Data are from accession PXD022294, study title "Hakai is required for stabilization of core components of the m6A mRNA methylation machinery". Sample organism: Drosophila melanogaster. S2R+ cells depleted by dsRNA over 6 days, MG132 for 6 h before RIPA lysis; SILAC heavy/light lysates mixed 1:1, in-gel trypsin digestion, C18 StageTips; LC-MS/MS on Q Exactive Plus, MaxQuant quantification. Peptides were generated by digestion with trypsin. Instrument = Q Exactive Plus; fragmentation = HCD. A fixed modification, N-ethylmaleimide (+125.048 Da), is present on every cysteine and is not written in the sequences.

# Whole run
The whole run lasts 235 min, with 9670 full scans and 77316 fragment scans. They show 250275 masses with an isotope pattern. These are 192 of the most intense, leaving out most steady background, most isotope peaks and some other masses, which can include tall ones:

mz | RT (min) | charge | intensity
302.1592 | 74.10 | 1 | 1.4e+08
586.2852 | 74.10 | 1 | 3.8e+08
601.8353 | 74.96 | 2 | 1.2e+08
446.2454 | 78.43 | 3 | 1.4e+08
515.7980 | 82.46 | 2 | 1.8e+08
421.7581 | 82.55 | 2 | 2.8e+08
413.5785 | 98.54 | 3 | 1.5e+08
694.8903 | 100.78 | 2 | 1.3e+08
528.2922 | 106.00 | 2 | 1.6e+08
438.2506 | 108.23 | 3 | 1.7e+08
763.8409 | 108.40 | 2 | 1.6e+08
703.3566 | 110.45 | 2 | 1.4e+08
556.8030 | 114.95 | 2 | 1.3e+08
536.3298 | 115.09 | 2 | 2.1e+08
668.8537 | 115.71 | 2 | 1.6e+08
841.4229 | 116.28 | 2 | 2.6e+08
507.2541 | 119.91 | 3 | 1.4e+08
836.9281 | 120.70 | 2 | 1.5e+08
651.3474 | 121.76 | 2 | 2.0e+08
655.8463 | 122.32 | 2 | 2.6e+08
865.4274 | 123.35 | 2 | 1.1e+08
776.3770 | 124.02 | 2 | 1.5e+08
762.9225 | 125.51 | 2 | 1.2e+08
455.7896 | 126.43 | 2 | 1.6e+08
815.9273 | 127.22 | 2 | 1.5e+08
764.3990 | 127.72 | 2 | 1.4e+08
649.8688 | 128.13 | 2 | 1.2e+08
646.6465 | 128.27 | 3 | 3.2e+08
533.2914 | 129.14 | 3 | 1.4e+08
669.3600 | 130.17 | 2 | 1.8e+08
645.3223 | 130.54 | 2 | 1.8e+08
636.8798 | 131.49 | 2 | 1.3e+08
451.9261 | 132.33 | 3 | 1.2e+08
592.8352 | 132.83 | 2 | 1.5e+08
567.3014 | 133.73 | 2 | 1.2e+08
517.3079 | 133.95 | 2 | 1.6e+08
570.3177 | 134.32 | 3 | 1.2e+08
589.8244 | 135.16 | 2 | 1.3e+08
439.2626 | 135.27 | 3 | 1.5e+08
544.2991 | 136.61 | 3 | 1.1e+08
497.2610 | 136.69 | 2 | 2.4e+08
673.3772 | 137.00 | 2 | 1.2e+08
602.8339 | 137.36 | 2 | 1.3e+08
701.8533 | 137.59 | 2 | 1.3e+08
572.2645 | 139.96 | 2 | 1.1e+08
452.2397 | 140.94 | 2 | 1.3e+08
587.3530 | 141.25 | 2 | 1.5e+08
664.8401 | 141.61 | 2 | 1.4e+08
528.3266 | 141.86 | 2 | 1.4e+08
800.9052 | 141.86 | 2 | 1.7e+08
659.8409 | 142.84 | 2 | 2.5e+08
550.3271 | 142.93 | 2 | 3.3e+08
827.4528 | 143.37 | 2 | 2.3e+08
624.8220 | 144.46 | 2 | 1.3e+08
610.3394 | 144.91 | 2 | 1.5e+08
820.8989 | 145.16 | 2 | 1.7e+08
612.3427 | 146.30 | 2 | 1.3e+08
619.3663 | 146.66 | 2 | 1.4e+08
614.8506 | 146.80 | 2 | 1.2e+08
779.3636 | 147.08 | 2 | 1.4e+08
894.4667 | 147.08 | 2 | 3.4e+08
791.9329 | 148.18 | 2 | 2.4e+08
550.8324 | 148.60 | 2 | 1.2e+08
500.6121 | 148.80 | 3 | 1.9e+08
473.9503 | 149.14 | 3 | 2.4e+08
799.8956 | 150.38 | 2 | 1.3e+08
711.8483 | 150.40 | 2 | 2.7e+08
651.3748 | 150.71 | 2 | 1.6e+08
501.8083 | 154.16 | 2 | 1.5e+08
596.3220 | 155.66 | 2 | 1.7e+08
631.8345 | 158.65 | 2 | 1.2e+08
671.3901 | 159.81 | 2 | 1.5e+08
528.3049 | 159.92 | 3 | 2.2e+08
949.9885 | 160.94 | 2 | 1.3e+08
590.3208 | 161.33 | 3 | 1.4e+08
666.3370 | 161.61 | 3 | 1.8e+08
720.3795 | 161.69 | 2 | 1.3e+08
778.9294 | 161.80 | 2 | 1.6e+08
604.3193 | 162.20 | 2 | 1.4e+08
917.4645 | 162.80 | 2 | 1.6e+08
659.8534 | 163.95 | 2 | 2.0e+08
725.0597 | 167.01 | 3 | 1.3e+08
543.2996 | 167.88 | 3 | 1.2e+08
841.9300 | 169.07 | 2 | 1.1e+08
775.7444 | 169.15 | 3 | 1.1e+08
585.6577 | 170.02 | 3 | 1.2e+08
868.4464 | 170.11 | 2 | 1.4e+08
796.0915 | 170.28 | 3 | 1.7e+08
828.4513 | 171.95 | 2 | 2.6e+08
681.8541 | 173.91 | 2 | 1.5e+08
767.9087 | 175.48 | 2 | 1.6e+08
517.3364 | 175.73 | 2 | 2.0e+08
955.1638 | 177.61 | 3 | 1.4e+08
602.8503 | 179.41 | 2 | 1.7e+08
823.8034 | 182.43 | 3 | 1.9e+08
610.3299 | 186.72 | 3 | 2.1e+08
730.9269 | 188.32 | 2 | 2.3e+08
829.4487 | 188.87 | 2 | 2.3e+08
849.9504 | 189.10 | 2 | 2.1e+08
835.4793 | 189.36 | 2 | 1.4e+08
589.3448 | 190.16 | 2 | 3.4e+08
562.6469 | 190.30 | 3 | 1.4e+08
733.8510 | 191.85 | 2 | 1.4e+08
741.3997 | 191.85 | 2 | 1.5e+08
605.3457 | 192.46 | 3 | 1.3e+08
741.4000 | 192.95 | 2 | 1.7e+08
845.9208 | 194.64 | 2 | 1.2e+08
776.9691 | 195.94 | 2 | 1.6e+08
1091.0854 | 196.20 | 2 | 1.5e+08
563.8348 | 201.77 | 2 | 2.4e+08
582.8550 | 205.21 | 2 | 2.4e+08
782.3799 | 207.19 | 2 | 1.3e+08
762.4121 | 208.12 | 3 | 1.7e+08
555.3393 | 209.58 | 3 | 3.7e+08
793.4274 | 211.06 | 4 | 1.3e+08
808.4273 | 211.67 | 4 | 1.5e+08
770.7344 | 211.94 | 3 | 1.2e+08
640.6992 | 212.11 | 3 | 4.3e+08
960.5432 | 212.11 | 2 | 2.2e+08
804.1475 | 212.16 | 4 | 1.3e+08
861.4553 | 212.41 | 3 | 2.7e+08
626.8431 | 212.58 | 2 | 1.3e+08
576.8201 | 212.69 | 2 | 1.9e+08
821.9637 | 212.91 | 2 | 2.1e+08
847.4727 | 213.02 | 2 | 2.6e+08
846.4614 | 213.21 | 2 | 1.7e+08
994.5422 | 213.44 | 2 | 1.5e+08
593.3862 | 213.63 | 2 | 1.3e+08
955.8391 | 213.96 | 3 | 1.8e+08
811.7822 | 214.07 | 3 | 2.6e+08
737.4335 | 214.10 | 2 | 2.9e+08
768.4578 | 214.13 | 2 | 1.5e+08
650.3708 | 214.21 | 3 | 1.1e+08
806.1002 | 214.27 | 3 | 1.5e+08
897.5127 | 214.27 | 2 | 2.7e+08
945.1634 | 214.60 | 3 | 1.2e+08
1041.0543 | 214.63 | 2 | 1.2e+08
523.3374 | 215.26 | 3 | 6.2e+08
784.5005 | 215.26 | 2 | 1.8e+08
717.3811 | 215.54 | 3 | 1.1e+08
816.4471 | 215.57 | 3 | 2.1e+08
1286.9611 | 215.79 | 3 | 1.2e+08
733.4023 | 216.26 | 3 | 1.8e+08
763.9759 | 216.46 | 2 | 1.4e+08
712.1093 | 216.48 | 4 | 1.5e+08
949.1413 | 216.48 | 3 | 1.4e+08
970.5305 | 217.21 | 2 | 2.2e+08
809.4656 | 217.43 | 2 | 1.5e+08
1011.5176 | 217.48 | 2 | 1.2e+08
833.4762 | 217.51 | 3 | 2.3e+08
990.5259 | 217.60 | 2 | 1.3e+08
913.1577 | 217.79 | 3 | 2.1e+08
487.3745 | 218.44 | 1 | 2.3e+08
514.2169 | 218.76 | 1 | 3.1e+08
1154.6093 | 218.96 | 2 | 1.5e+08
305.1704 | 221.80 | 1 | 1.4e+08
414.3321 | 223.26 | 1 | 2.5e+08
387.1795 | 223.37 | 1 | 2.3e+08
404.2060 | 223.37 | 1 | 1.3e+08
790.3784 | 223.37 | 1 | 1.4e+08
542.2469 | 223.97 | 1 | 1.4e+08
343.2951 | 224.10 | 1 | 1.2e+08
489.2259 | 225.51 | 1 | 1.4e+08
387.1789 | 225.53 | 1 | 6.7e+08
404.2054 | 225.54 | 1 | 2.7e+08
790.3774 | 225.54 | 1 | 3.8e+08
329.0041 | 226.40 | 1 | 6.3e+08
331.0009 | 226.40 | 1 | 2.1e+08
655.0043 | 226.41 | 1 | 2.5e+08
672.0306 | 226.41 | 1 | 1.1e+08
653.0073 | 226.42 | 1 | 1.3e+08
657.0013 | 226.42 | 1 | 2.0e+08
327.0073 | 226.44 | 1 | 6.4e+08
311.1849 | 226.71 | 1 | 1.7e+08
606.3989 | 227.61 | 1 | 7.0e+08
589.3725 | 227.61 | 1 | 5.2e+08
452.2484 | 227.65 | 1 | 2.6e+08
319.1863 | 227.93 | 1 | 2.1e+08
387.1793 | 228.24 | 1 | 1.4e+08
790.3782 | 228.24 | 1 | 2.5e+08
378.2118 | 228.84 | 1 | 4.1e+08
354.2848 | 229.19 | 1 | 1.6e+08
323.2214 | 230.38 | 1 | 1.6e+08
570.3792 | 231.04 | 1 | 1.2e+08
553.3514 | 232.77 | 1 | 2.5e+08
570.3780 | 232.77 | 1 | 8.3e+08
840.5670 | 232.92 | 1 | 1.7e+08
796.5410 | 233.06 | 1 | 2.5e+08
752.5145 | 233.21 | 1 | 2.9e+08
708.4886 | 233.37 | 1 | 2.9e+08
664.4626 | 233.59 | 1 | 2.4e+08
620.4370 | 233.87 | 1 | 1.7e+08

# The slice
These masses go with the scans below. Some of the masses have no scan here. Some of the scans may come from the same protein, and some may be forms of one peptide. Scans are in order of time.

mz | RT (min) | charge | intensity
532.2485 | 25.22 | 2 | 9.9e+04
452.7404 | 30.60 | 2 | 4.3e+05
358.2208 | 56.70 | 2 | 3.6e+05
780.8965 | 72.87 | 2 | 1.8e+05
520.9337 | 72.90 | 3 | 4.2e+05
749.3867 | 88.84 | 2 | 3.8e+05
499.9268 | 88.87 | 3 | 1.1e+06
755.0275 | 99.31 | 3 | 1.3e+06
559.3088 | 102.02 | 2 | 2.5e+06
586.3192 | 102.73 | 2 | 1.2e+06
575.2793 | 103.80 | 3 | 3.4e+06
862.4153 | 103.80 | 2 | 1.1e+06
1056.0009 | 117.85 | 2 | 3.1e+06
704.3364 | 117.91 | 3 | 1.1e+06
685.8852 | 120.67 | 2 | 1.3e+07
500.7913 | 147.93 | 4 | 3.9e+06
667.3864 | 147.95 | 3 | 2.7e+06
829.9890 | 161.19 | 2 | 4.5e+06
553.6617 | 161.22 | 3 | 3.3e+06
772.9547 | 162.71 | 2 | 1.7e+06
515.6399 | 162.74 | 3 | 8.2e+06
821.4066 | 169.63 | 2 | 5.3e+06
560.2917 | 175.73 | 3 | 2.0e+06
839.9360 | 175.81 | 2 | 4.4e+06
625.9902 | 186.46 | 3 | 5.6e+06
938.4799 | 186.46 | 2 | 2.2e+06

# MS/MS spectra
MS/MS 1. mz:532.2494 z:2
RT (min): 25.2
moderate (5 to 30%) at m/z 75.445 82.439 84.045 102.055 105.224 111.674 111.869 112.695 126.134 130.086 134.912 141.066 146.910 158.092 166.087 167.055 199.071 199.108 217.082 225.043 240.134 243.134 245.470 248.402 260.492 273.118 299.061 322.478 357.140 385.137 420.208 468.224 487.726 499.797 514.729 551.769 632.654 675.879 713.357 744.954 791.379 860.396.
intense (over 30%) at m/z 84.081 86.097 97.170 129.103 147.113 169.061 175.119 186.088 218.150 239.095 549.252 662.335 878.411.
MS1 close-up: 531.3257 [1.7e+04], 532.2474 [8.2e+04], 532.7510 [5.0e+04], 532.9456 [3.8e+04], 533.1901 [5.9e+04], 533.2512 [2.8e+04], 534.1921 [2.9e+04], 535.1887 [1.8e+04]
Suggested sequence: ANSELESDAK
P(correct): 0.99
Peak identities:
84.045  E-H2O immonium
84.081  K-NH3 immonium
86.097  L/I immonium
102.055  E immonium
129.103  y_1-H2O
130.086  y_1-NH3
147.113  y_1
158.092  a_2
169.061  b_2-NH3
186.088  b_2
199.071  int. SE-H2O
217.082  int. SE
218.150  y_2
243.134  int. EL
273.118  b_3
385.137  b_4-NH3
420.208  y_4
487.726  y_9-H2O²⁺
549.252  y_5
662.335  y_6
791.379  y_7
860.396  y_8-H2O
878.411  y_8

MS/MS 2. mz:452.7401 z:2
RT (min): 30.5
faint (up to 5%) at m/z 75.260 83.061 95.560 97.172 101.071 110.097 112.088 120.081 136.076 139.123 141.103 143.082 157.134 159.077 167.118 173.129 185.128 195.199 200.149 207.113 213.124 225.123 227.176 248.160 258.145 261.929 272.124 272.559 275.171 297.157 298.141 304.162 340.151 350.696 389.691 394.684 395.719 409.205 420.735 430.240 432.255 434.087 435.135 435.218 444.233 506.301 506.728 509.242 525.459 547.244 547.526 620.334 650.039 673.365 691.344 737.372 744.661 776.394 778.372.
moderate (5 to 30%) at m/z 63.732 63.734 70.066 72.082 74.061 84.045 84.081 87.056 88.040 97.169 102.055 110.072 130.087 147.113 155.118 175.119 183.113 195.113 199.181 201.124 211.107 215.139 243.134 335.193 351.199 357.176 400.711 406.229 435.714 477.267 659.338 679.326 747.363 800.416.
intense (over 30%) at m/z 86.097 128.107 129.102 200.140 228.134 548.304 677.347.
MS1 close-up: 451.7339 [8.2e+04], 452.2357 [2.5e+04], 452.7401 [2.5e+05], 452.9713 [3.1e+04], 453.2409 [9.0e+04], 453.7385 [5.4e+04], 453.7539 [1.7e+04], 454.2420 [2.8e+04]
Suggested sequence: NLEAAASTK
P(correct): 0.99
Peak identities:
74.061  T immonium
84.045  E-H2O immonium
84.081  K-NH3 immonium
86.097  L/I immonium
87.056  a_1
102.055  E immonium
129.102  y_1-H2O
130.087  y_1-NH3
143.082  int. AA
147.113  y_1
159.077  int. AS
200.140  a_2
211.107  b_2-NH3
215.139  int. LE-CO
225.123  int. LE-H2O
228.134  b_2
243.134  int. LE
248.160  y_2
272.124  int. EAA
335.193  y_3
340.151  b_3-NH3
357.176  b_3
395.719  y_8²⁺
406.229  y_4
477.267  y_5
548.304  y_6
659.338  y_7-H2O
677.347  y_7

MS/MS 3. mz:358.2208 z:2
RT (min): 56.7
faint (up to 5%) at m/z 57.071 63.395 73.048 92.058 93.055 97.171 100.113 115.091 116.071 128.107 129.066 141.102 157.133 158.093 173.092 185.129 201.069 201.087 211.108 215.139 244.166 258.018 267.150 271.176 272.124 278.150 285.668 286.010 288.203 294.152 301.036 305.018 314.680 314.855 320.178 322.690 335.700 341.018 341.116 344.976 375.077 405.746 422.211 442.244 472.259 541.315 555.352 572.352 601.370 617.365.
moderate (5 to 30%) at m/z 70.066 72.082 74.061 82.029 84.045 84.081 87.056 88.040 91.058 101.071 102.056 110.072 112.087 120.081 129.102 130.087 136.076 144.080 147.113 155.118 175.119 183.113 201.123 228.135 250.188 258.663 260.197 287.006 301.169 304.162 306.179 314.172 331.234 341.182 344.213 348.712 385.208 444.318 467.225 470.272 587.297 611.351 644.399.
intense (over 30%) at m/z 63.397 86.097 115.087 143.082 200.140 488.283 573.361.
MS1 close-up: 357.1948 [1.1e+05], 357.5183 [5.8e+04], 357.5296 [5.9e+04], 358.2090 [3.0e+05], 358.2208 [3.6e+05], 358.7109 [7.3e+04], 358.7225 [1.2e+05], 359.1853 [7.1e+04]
Suggested sequence: AAELAIK
P(correct): 0.99
Peak identities:
84.045  E-H2O immonium
84.081  K-NH3 immonium
86.097  L/I immonium
102.056  E immonium
115.087  a_2
129.102  y_1-H2O
130.087  y_1-NH3
143.082  b_2
147.113  y_1
260.197  y_2
272.124  b_3
314.172  int. AEL
331.234  y_3
385.208  b_4
444.318  y_4
555.352  y_5-H2O
573.361  y_5
644.399  y_6

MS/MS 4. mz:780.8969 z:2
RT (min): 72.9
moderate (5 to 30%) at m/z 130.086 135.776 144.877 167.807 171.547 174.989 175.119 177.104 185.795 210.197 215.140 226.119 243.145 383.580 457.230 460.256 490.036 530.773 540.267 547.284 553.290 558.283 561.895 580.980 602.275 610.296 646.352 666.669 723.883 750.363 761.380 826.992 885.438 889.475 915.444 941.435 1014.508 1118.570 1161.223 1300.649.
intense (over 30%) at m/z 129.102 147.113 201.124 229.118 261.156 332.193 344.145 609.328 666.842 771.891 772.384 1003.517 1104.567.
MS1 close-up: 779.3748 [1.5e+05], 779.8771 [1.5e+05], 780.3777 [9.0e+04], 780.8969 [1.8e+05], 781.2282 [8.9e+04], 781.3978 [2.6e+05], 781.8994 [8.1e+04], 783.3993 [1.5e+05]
Suggested sequence: DLDLTNKDVSQANK
P(correct): 0.99
Peak identities:
129.102  y_1-H2O
130.086  y_1-NH3
147.113  y_1
201.124  a_2
215.140  int. LT
229.118  b_2
243.145  y_2-H2O
261.156  y_2
332.193  y_3
344.145  b_3
457.230  b_4
460.256  y_4
540.267  b_5-H2O
547.284  y_5
558.283  b_5
609.328  y_11²⁺
646.352  y_6
666.842  y_12²⁺
761.380  y_7
771.891  precursor-H2O²⁺
772.384  precursor-NH3²⁺
889.475  y_8
915.444  b_8
1003.517  y_9
1014.508  b_9
1104.567  y_10
1300.649  b_12

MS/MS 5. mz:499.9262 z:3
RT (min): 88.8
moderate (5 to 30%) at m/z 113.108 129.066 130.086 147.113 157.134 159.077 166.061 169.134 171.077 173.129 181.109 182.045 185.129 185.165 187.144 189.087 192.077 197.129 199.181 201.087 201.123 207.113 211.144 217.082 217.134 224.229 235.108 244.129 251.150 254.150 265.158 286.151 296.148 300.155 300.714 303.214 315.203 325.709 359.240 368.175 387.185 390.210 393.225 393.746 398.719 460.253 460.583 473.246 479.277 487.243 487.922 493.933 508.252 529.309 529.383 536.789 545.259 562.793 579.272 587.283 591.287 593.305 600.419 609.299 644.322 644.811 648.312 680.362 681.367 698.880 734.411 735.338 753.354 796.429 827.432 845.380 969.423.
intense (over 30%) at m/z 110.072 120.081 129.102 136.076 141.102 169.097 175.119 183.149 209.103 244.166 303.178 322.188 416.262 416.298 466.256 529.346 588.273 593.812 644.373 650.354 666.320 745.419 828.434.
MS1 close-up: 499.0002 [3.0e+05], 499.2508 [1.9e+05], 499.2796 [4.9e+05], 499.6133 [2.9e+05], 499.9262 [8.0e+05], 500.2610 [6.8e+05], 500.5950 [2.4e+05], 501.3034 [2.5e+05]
Suggested sequence: AHLADTGSTDLLQR
P(correct): 0.99
Peak identities:
110.072  H immonium
175.119  y_1
181.109  a_2
209.103  b_2
286.151  y_2-NH3
296.148  b_6-H2O²⁺
300.155  int. LAD
303.178  y_2
322.188  b_3
368.175  b_8-H2O²⁺
393.225  b_4
416.262  y_3
508.252  b_5
529.346  y_4
591.287  b_6-H2O
609.299  b_6
644.373  y_5
648.312  b_7-H2O
666.320  b_7
735.338  b_8-H2O
745.419  y_6
753.354  b_8
969.423  b_10

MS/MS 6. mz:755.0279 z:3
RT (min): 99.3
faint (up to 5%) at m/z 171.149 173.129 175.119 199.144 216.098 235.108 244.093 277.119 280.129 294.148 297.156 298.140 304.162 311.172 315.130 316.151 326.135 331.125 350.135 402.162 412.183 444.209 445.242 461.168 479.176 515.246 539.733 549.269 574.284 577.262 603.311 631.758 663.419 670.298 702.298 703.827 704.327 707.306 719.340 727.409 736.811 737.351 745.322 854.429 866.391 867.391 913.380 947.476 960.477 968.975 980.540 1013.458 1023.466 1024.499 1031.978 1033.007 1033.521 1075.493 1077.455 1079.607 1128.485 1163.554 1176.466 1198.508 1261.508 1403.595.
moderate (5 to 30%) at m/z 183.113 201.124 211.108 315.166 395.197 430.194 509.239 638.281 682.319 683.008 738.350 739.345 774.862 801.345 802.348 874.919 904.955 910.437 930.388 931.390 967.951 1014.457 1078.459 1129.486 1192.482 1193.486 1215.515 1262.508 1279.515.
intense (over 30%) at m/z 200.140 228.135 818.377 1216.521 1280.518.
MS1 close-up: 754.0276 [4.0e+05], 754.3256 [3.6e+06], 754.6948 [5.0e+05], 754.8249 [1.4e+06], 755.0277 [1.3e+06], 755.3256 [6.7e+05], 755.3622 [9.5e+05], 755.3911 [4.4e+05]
Suggested sequence: LSQDAISAAGN(deam)ATDKTDGIEER
P(correct): 0.95
Peak identities:
173.129  a_2
175.119  y_1
183.113  b_2-H2O
201.124  b_2
244.093  int. AGN(deam)
304.162  y_2
311.172  b_3-H2O
315.130  int. QDA
331.125  int. SQD
402.162  int. SQDA
444.209  b_4
515.246  b_5
603.311  y_5
703.827  y_13²⁺
704.327  y_13²⁺+i
739.345  y_14²⁺
774.862  y_15²⁺
818.377  y_16²⁺
874.919  y_17²⁺
910.437  y_18²⁺
947.476  y_8
967.951  y_19²⁺
1023.466  y_20-NH3²⁺
1031.978  y_20²⁺
1075.493  y_21²⁺
1163.554  y_10

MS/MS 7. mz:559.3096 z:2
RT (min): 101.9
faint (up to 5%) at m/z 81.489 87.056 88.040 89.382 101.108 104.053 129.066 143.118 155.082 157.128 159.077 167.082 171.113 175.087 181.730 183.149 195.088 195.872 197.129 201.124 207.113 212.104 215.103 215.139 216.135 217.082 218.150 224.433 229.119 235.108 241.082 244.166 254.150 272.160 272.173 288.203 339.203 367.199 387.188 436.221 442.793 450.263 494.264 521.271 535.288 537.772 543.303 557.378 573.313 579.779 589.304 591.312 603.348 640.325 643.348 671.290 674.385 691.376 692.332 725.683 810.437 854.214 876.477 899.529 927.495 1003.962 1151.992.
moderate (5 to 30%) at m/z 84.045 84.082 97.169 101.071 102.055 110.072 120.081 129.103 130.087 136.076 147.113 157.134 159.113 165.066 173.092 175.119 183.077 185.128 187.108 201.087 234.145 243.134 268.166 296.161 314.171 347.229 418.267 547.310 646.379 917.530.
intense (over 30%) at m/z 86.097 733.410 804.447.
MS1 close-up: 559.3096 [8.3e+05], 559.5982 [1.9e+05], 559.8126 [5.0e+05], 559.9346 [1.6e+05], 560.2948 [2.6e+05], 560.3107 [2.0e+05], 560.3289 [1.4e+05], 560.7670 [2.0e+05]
Suggested sequence: EAIASVEALSK
P(correct): 0.99
Peak identities:
84.045  E-H2O immonium
84.082  K-NH3 immonium
86.097  L/I immonium
101.108  K immonium
102.055  a_1
129.103  y_1-H2O
130.087  y_1-NH3
147.113  y_1
157.134  int. AI-CO
159.077  int. AS
159.113  int. SV-CO
173.092  a_2
183.077  b_2-H2O
185.128  int. AI
187.108  int. SV
201.087  b_2
201.124  int. LS
216.135  y_2-H2O
229.119  int. VE
234.145  y_2
254.150  int. IAS-H2O
272.160  int. IAS
296.161  b_3-H2O
314.171  b_3
347.229  y_3
367.199  b_4-H2O
387.188  int. ASVE
418.267  y_4
450.263  y_9-H2O²⁺
547.310  y_5
646.379  y_6
733.410  y_7
804.447  y_8
899.529  y_9-H2O
917.530  y_9

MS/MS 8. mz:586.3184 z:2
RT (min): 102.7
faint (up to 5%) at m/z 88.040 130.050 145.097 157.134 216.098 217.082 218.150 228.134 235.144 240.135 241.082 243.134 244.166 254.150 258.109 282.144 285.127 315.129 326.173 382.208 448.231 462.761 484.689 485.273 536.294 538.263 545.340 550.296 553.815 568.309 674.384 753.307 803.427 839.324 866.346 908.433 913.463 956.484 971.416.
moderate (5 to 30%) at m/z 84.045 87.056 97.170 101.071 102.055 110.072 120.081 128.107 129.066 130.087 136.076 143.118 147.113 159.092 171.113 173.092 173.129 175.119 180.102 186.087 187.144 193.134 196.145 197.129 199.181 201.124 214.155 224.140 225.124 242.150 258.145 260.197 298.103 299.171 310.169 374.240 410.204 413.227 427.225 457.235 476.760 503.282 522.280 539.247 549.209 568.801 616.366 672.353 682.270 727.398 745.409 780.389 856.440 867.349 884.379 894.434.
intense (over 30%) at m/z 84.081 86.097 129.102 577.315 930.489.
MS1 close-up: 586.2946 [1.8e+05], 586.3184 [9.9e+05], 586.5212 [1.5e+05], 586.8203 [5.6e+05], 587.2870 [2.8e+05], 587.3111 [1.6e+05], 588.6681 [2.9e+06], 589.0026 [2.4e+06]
Suggested sequence: QLGQEIENLK
P(correct): 0.99
Peak identities:
84.045  E-H2O immonium
84.081  K-NH3 immonium
86.097  L/I immonium
87.056  N immonium
101.071  a_1
102.055  E immonium
129.102  y_1-H2O
130.087  y_1-NH3
143.118  int. LG-CO
147.113  y_1
171.113  int. LG
186.087  int. GQ
214.155  a_2
224.140  b_2-H2O
225.124  b_2-NH3
228.134  int. NL
242.150  b_2
243.134  int. EI
258.109  int. QE
260.197  y_2
282.144  b_3-NH3
299.171  b_3
315.129  int. GQE
374.240  y_3
410.204  b_4-NH3
427.225  b_4
457.235  y_8-NH3²⁺
485.273  y_4-H2O
503.282  y_4
538.263  b_5-H2O
539.247  b_5-NH3
577.315  precursor-H2O²⁺
616.366  y_5
727.398  y_6-H2O
745.409  y_6
780.389  b_7-H2O
856.440  y_7-NH3
894.434  b_8-H2O
913.463  y_8-NH3
930.489  y_8

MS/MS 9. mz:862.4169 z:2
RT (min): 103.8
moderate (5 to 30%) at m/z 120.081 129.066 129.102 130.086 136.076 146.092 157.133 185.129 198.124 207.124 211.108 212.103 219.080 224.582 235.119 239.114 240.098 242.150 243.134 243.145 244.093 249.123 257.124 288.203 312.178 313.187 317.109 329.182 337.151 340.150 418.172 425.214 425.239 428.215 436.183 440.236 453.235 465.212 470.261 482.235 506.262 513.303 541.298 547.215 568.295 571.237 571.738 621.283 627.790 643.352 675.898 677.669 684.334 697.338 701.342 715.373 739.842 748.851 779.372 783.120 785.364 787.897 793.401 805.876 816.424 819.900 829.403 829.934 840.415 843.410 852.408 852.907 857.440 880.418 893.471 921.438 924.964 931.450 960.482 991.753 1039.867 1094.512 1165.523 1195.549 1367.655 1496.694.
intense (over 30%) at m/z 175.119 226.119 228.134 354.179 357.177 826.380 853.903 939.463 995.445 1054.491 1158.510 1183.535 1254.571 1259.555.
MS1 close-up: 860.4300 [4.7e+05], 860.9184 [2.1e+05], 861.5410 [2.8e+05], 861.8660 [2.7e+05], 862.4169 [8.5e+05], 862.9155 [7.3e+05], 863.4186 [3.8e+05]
Suggested sequence: LNELAEDIEEQQHR
P(correct): 0.99
Peak identities:
157.133  int. LA-CO
175.119  y_1
185.129  int. LA
211.108  b_2-NH3
228.134  b_2
243.134  int. EL
244.093  int. NE
257.124  int. QQ
312.178  y_2
329.182  a_3
340.150  b_3-NH3
357.177  b_3
428.215  int. NELA
440.236  y_3
453.235  b_4-NH3
470.261  b_4
513.303  a_5
541.298  b_5
568.295  y_4
627.790  y_10²⁺
684.334  y_11²⁺
697.338  y_5
739.842  y_12-H2O²⁺
748.851  y_12²⁺
785.364  b_7
805.876  y_13²⁺
826.380  y_6
853.903  precursor-NH3²⁺
939.463  y_7
1054.491  y_8
1165.523  y_9-H2O
1183.535  y_9
1254.571  y_10
1367.655  y_11
1496.694  y_12

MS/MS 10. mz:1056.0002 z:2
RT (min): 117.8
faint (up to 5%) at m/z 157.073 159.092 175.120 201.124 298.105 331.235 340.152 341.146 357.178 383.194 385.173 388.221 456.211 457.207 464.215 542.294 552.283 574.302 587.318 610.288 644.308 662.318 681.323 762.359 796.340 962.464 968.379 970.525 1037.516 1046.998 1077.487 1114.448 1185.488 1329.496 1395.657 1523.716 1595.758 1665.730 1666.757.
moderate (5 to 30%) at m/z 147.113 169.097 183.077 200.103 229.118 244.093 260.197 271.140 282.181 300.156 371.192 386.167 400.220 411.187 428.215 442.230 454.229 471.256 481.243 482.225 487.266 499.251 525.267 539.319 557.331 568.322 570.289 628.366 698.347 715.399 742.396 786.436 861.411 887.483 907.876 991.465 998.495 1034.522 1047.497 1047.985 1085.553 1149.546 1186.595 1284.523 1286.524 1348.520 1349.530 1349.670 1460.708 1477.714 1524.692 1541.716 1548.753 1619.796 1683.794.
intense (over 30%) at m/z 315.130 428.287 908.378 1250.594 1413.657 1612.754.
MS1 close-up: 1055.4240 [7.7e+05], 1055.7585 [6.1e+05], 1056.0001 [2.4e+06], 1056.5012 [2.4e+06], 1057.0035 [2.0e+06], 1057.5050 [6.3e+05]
Suggested sequence: AQDLAAQYTDM(ox)TASAEPAIK
P(correct): 0.99
Peak identities:
147.113  y_1
169.097  int. PA
183.077  b_2-NH3
200.103  b_2
201.124  int. DL-CO
229.118  int. DL
244.093  int. QD
260.197  y_2
271.140  int. AAQ
282.181  int. PAI
298.105  b_3-NH3
300.156  int. DLA
315.130  b_3
331.235  y_3
357.178  int. QDL
371.192  int. DLAA
385.173  int. SAEP
400.220  a_4
411.187  b_4-NH3
428.215  b_4
428.287  y_4
464.215  int. AQYT
471.256  a_5
481.243  b_5-H2O
482.225  b_5-NH3
499.251  b_5
539.319  y_5-H2O
542.294  a_6
552.283  b_6-H2O
557.331  y_5
570.289  b_6
628.366  y_6
681.323  b_7-NH3
698.347  b_7
715.399  y_7
762.359  y_14-H2O²⁺
786.436  y_8
861.411  b_8
887.483  y_9
962.464  b_9
970.525  y_10-CH4SO
1034.522  y_10
1046.998  precursor-H2O²⁺
1047.497  precursor-NH3²⁺
1077.487  b_10
1085.553  y_11-CH4SO
1149.546  y_11
1186.595  y_12-CH4SO
1250.594  y_12
1395.657  y_13-H2O
1413.657  y_13
1477.714  y_14-CH4SO
1523.716  y_14-H2O
1524.692  y_14-NH3
1541.716  y_14
1548.753  y_15-CH4SO
1612.754  y_15
1619.796  y_16-CH4SO
1666.757  y_16-NH3
1683.794  y_16

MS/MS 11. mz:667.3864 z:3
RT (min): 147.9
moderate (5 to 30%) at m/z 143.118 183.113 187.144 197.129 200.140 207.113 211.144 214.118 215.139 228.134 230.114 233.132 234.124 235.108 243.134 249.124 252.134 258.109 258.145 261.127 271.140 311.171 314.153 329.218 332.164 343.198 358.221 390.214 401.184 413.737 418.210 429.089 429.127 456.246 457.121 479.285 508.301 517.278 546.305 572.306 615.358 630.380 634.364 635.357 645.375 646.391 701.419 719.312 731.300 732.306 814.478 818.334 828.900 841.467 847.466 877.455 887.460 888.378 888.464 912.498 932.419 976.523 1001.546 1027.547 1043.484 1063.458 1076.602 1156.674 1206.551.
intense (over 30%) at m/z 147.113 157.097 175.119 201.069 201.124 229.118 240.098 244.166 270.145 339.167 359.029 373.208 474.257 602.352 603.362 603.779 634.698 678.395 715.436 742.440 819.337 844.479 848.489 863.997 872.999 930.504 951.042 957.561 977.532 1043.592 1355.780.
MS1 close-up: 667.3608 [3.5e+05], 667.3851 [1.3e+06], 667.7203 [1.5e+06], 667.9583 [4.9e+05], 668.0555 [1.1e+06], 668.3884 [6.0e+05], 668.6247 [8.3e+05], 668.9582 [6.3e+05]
Suggested sequence: VGVNFKPSTILELKTPEK
P(correct): 0.99
Peak identities:
147.113  y_1
157.097  b_2
229.118  y_4-NH3²⁺
258.145  y_2-H2O
271.140  int. GVN
358.221  y_6²⁺
373.208  y_3
390.214  int. NFK
413.737  y_7-H2O²⁺
418.210  int. GVNF
456.246  y_4-H2O
474.257  y_4
479.285  y_8²⁺
517.278  b_5
602.352  y_5
615.358  y_16³⁺
634.364  y_17³⁺
634.698  y_17³⁺+i
645.375  b_6
678.395  y_12²⁺
715.436  y_6
742.440  y_13²⁺
814.478  b_15²⁺
844.479  y_7
863.997  y_15-H2O²⁺
872.999  y_15²⁺
912.498  b_9-H2O
930.504  b_9
951.042  y_17²⁺
957.561  y_8
1043.592  b_10
1156.674  b_11
1355.780  y_12

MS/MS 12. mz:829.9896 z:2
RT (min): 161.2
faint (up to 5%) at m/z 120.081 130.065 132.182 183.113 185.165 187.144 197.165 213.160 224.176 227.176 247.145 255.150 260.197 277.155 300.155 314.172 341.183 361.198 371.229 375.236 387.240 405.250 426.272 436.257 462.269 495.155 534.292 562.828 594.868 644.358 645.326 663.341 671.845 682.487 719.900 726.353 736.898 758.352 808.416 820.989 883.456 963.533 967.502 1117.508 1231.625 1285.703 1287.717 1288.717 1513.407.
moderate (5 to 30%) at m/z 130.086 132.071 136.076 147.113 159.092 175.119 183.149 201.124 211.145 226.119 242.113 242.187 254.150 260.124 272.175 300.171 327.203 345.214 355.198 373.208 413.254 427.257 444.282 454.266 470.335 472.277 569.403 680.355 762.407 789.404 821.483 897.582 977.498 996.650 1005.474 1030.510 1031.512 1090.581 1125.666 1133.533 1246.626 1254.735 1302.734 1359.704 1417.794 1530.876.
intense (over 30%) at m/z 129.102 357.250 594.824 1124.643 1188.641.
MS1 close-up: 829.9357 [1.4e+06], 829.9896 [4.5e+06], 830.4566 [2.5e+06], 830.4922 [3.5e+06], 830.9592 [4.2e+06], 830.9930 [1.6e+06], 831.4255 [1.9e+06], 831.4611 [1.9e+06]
Suggested sequence: KLYEEVNTLVLPIK
P(correct): 0.99
Peak identities:
129.102  y_1-H2O
130.086  y_1-NH3
136.076  Y immonium
147.113  y_1
224.176  b_2-H2O
242.187  b_2
260.197  y_2
357.250  y_3
387.240  b_3-H2O
405.250  b_3
470.335  y_4
534.292  b_4
569.403  y_5
645.326  b_5-H2O
663.341  b_5
682.487  y_6
762.407  b_6
820.989  precursor-H2O²⁺
821.483  precursor-NH3²⁺
897.582  y_8
977.498  b_8
996.650  y_9
1090.581  b_9
1254.735  y_11
1285.703  b_11-NH3
1302.734  b_11
1417.794  y_12
1530.876  y_13
Another precursor seems to contribute: TGTLVPQQM(ox)ILSSLR, 2+, precursor 830.46. Ions: y_1 175.119, b_3 260.124, b_4 373.208, y_3 375.236, y_4 462.269, b_5 472.277, y_8 963.533, y_10 1188.641, y_11 1287.717

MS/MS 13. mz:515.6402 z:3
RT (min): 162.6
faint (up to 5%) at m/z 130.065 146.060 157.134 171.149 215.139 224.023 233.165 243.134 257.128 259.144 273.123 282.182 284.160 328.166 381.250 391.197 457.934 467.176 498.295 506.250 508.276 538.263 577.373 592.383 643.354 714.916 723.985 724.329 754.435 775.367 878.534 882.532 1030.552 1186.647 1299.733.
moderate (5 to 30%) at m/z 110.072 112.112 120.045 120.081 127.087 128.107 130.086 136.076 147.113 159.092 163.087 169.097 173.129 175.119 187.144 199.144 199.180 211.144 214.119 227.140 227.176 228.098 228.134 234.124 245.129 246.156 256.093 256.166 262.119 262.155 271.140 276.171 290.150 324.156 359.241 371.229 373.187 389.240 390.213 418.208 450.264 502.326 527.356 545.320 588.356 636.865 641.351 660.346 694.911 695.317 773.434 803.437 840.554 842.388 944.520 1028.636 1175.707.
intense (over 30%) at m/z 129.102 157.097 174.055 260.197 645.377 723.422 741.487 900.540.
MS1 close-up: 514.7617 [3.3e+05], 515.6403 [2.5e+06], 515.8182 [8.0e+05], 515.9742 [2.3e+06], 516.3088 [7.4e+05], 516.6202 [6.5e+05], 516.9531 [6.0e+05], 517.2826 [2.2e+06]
Against scan 11, the neutral mass is about 455.24 Da lighter. The peaks in common include scan 11's b_2, b_6 and y_1. Moved by the same mass, divided by the ion's charge: that scan's y_6 to 260.197 (y_2 here), y_7 to 389.240 (y_3 here), y_8 to 502.326 (y_4 here), y_12 to 900.540 (y_8 here), y_17²⁺ to 723.422 (y_13²⁺ here).
Suggested sequence: VGVNFKPSTILELK
P(correct): 0.99
Peak identities:
120.081  F immonium
129.102  a_2
130.086  y_1-NH3
147.113  y_1
157.097  b_2
187.144  int. TI-CO
199.180  int. IL-CO
214.119  int. VN
215.139  int. TI
227.176  int. IL
234.124  int. NF-CO
243.134  int. LE
256.166  b_3
260.197  y_2
262.119  int. NF
271.140  int. GVN
276.171  int. FK
371.229  y_3-H2O
389.240  y_3
390.213  int. NFK
418.208  int. GVNF
502.326  y_4
588.356  y_10²⁺
636.865  y_11-NH3²⁺
641.351  int. PSTILE
645.377  b_6
694.911  y_12²⁺
714.916  y_13-NH3²⁺
723.422  y_13²⁺
882.532  y_8-H2O
900.540  y_8
1028.636  y_9
1175.707  y_10

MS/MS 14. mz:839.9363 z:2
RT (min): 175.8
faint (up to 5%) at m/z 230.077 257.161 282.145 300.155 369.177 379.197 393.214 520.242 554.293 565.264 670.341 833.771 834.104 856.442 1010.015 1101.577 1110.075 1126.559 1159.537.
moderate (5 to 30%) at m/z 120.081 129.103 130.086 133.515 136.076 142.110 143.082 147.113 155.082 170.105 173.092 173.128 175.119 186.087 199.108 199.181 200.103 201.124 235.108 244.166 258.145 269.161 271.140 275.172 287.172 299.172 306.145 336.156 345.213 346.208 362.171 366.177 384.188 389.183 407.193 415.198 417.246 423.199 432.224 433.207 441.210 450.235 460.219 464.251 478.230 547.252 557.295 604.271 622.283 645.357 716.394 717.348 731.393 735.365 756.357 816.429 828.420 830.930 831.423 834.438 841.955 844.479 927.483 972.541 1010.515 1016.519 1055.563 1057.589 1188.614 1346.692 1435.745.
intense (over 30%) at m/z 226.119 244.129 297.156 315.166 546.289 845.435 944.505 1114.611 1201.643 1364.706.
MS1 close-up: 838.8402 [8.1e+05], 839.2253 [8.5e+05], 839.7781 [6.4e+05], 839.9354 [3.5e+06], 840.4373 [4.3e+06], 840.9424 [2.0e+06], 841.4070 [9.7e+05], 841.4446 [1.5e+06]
Suggested sequence: AATAYSGIVEAVEAAQK
P(correct): 0.99
Peak identities:
129.103  y_1-H2O
130.086  y_1-NH3
136.076  Y immonium
143.082  b_2
147.113  y_1
155.082  int. AT-H2O
173.092  int. AT
200.103  int. AQ
226.119  b_3-H2O
235.108  int. AY
244.129  b_3
257.161  y_2-H2O
258.145  y_2-NH3
271.140  int. AAQ
275.172  y_2
282.145  int. VEA-H2O
287.172  a_4
297.156  b_4-H2O
300.155  int. VEA
315.166  b_4
336.156  int. TAY
346.208  y_3
407.193  int. ATAY
417.246  y_4
450.235  a_5
460.219  b_5-H2O
478.230  b_5
546.289  y_5
547.252  b_6-H2O
565.264  b_6
604.271  b_7-H2O
622.283  b_7
645.357  y_6
716.394  y_7
735.365  b_8
816.429  b_9-H2O
830.930  precursor-H2O²⁺
831.423  precursor-NH3²⁺
834.438  b_9
845.435  y_8
927.483  y_9-NH3
944.505  y_9
1057.589  y_10
1114.611  y_11
1201.643  y_12
1346.692  y_13-H2O
1364.706  y_13
1435.745  y_14

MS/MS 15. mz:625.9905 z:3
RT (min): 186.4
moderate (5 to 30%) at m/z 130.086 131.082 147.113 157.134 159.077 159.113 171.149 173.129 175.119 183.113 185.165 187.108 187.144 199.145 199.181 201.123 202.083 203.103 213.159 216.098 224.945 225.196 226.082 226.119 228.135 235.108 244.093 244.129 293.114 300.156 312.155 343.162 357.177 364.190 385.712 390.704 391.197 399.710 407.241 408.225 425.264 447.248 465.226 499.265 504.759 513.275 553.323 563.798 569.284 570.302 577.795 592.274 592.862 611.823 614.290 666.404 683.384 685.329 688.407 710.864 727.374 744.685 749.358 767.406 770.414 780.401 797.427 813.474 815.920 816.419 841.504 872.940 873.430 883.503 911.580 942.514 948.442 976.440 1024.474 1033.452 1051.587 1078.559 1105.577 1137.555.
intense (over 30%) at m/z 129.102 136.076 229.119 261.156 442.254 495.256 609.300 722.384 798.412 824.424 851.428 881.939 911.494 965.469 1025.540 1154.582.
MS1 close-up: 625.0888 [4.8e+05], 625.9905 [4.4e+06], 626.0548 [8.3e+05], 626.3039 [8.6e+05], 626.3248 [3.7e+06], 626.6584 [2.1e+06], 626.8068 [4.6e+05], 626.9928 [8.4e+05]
Suggested sequence: LDNLRDALNELNSFNK
P(correct): 0.99
Peak identities:
129.102  y_1-H2O
130.086  y_1-NH3
131.082  y_2²⁺
147.113  y_1
201.123  a_2
202.083  int. NS
216.098  int. NE-CO
226.082  int. NE-H2O
228.135  int. NL
229.119  b_2
235.108  int. SF
244.093  int. NE
244.129  y_2-NH3
261.156  y_2
300.156  int. DAL
343.162  b_3
357.177  int. LNE
364.190  b_6²⁺
390.704  b_7-H2O²⁺
391.197  y_3-NH3
399.710  b_7²⁺
408.225  y_3
447.248  b_8-H2O²⁺
495.256  y_4
499.265  int. DNLR
504.759  b_9-NH3²⁺
513.275  b_9²⁺
569.284  b_10-NH3²⁺
577.795  b_10²⁺
592.274  y_5-NH3
609.300  y_5
710.864  y_12²⁺
722.384  y_6
727.374  b_6
767.406  y_13²⁺
770.414  a_7
780.401  b_7-H2O
798.412  b_7
815.920  y_14-NH3²⁺
816.419  y_14-NH3²⁺+i
824.424  y_14²⁺
851.428  y_7
872.940  y_15-H2O²⁺
873.430  y_15-NH3²⁺
881.939  y_15²⁺
883.503  a_8
911.494  b_8
948.442  y_8-NH3
965.469  y_8
1025.540  b_9
1078.559  y_9
1137.555  b_10-NH3
1154.582  b_10

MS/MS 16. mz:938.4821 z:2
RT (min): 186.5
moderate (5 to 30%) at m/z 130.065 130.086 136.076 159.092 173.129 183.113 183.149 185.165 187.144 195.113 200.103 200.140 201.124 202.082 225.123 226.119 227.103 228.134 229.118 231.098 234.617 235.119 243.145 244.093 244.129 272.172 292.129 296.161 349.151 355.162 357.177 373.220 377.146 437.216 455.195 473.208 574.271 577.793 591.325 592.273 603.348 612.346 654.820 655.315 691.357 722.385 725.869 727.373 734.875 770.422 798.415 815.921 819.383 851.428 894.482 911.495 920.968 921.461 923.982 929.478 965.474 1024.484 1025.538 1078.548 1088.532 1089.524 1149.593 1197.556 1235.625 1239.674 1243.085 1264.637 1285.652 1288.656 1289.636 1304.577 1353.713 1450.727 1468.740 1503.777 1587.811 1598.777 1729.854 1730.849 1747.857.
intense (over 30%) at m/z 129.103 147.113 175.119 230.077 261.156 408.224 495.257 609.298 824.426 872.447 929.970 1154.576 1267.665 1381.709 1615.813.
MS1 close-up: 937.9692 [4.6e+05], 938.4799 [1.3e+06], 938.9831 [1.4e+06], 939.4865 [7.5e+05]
The same neutral mass as scan 15, at another charge and at about the same time. Recurring here: that scan's y_3, y_4, y_5, y_6, y_7, y_8, y_9 and y_14²⁺.
Suggested sequence: LDNLRDALNELNSFNK
P(correct): 0.99
Peak identities:
129.103  y_1-H2O
130.086  y_1-NH3
147.113  y_1
200.140  int. NL-CO
201.124  a_2
202.082  int. NS
228.134  int. NL
229.118  b_2
230.077  int. DN
243.145  y_2-H2O
244.093  int. NE
244.129  y_2-NH3
261.156  y_2
349.151  int. NSF
357.177  int. LNE
408.224  y_3
495.257  y_4
577.793  b_10²⁺
592.273  y_5-NH3
609.298  y_5
612.346  b_5
691.357  b_12²⁺
722.385  y_6
725.869  b_13-H2O²⁺
727.373  b_6
734.875  b_13²⁺
798.415  b_7
815.921  y_14-NH3²⁺
824.426  y_14²⁺
851.428  y_7
911.495  b_8
929.478  precursor-H2O²⁺
929.970  precursor-NH3²⁺
965.474  y_8
1025.538  b_9
1078.548  y_9
1149.593  y_10
1154.576  b_10
1239.674  a_11
1267.665  b_11
1353.713  a_12
1381.709  b_12
1450.727  b_13-H2O
1468.740  b_13
1587.811  a_14
1598.777  b_14-NH3
1615.813  b_14
1729.854  b_15
1730.849  b_15+i

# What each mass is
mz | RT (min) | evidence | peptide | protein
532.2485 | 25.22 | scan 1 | ANSELESDAK | LanA
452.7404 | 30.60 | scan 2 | NLEAAASTK | LanA
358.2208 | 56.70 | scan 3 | AAELAIK | LanA
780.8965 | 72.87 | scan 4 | DLDLTNKDVSQANK | LanA
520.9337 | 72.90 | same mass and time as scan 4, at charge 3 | DLDLTNKDVSQANK | LanA
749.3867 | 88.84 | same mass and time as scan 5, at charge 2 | AHLADTGSTDLLQR | LanA
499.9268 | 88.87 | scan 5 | AHLADTGSTDLLQR | LanA
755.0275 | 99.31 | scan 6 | LSQDAISAAGN(deam)ATDKTDGIEER | LanA
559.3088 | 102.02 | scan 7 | EAIASVEALSK | LanA
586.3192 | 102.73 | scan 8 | QLGQEIENLK | LanA
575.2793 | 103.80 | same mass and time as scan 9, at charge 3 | LNELAEDIEEQQHR | LanA
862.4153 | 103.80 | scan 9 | LNELAEDIEEQQHR | LanA
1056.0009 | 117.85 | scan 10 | AQDLAAQYTDM(ox)TASAEPAIK | LanA
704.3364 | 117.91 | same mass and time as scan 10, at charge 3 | AQDLAAQYTDM(ox)TASAEPAIK | LanA
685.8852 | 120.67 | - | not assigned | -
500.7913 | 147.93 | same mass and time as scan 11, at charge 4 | VGVNFKPSTILELKTPEK | LanA
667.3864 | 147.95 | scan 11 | VGVNFKPSTILELKTPEK | LanA
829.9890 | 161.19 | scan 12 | KLYEEVNTLVLPIK | LanA
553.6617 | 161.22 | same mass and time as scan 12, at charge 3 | KLYEEVNTLVLPIK | LanA
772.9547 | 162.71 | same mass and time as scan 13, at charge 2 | VGVNFKPSTILELK | LanA
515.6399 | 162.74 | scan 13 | VGVNFKPSTILELK | LanA
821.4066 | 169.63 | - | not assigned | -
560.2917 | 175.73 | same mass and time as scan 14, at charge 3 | AATAYSGIVEAVEAAQK | LanA
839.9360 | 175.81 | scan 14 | AATAYSGIVEAVEAAQK | LanA
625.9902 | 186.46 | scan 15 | LDNLRDALNELNSFNK | LanA
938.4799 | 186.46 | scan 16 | LDNLRDALNELNSFNK | LanA

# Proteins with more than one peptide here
- Scans 1, 2, 3, 4, 5, 6, 7, 8, 9, 10, 11, 12, 13, 14, 15 and 16: 15 peptides of Laminin subunit alpha (LanA, Q00174). These scans cover residues 2180-2189, 2232-2251, 2285-2298, 2386-2401, 2428-2507, 2604-2617, 2629-2642, 2649-2658 and 2673-2690 of its 3712 residues.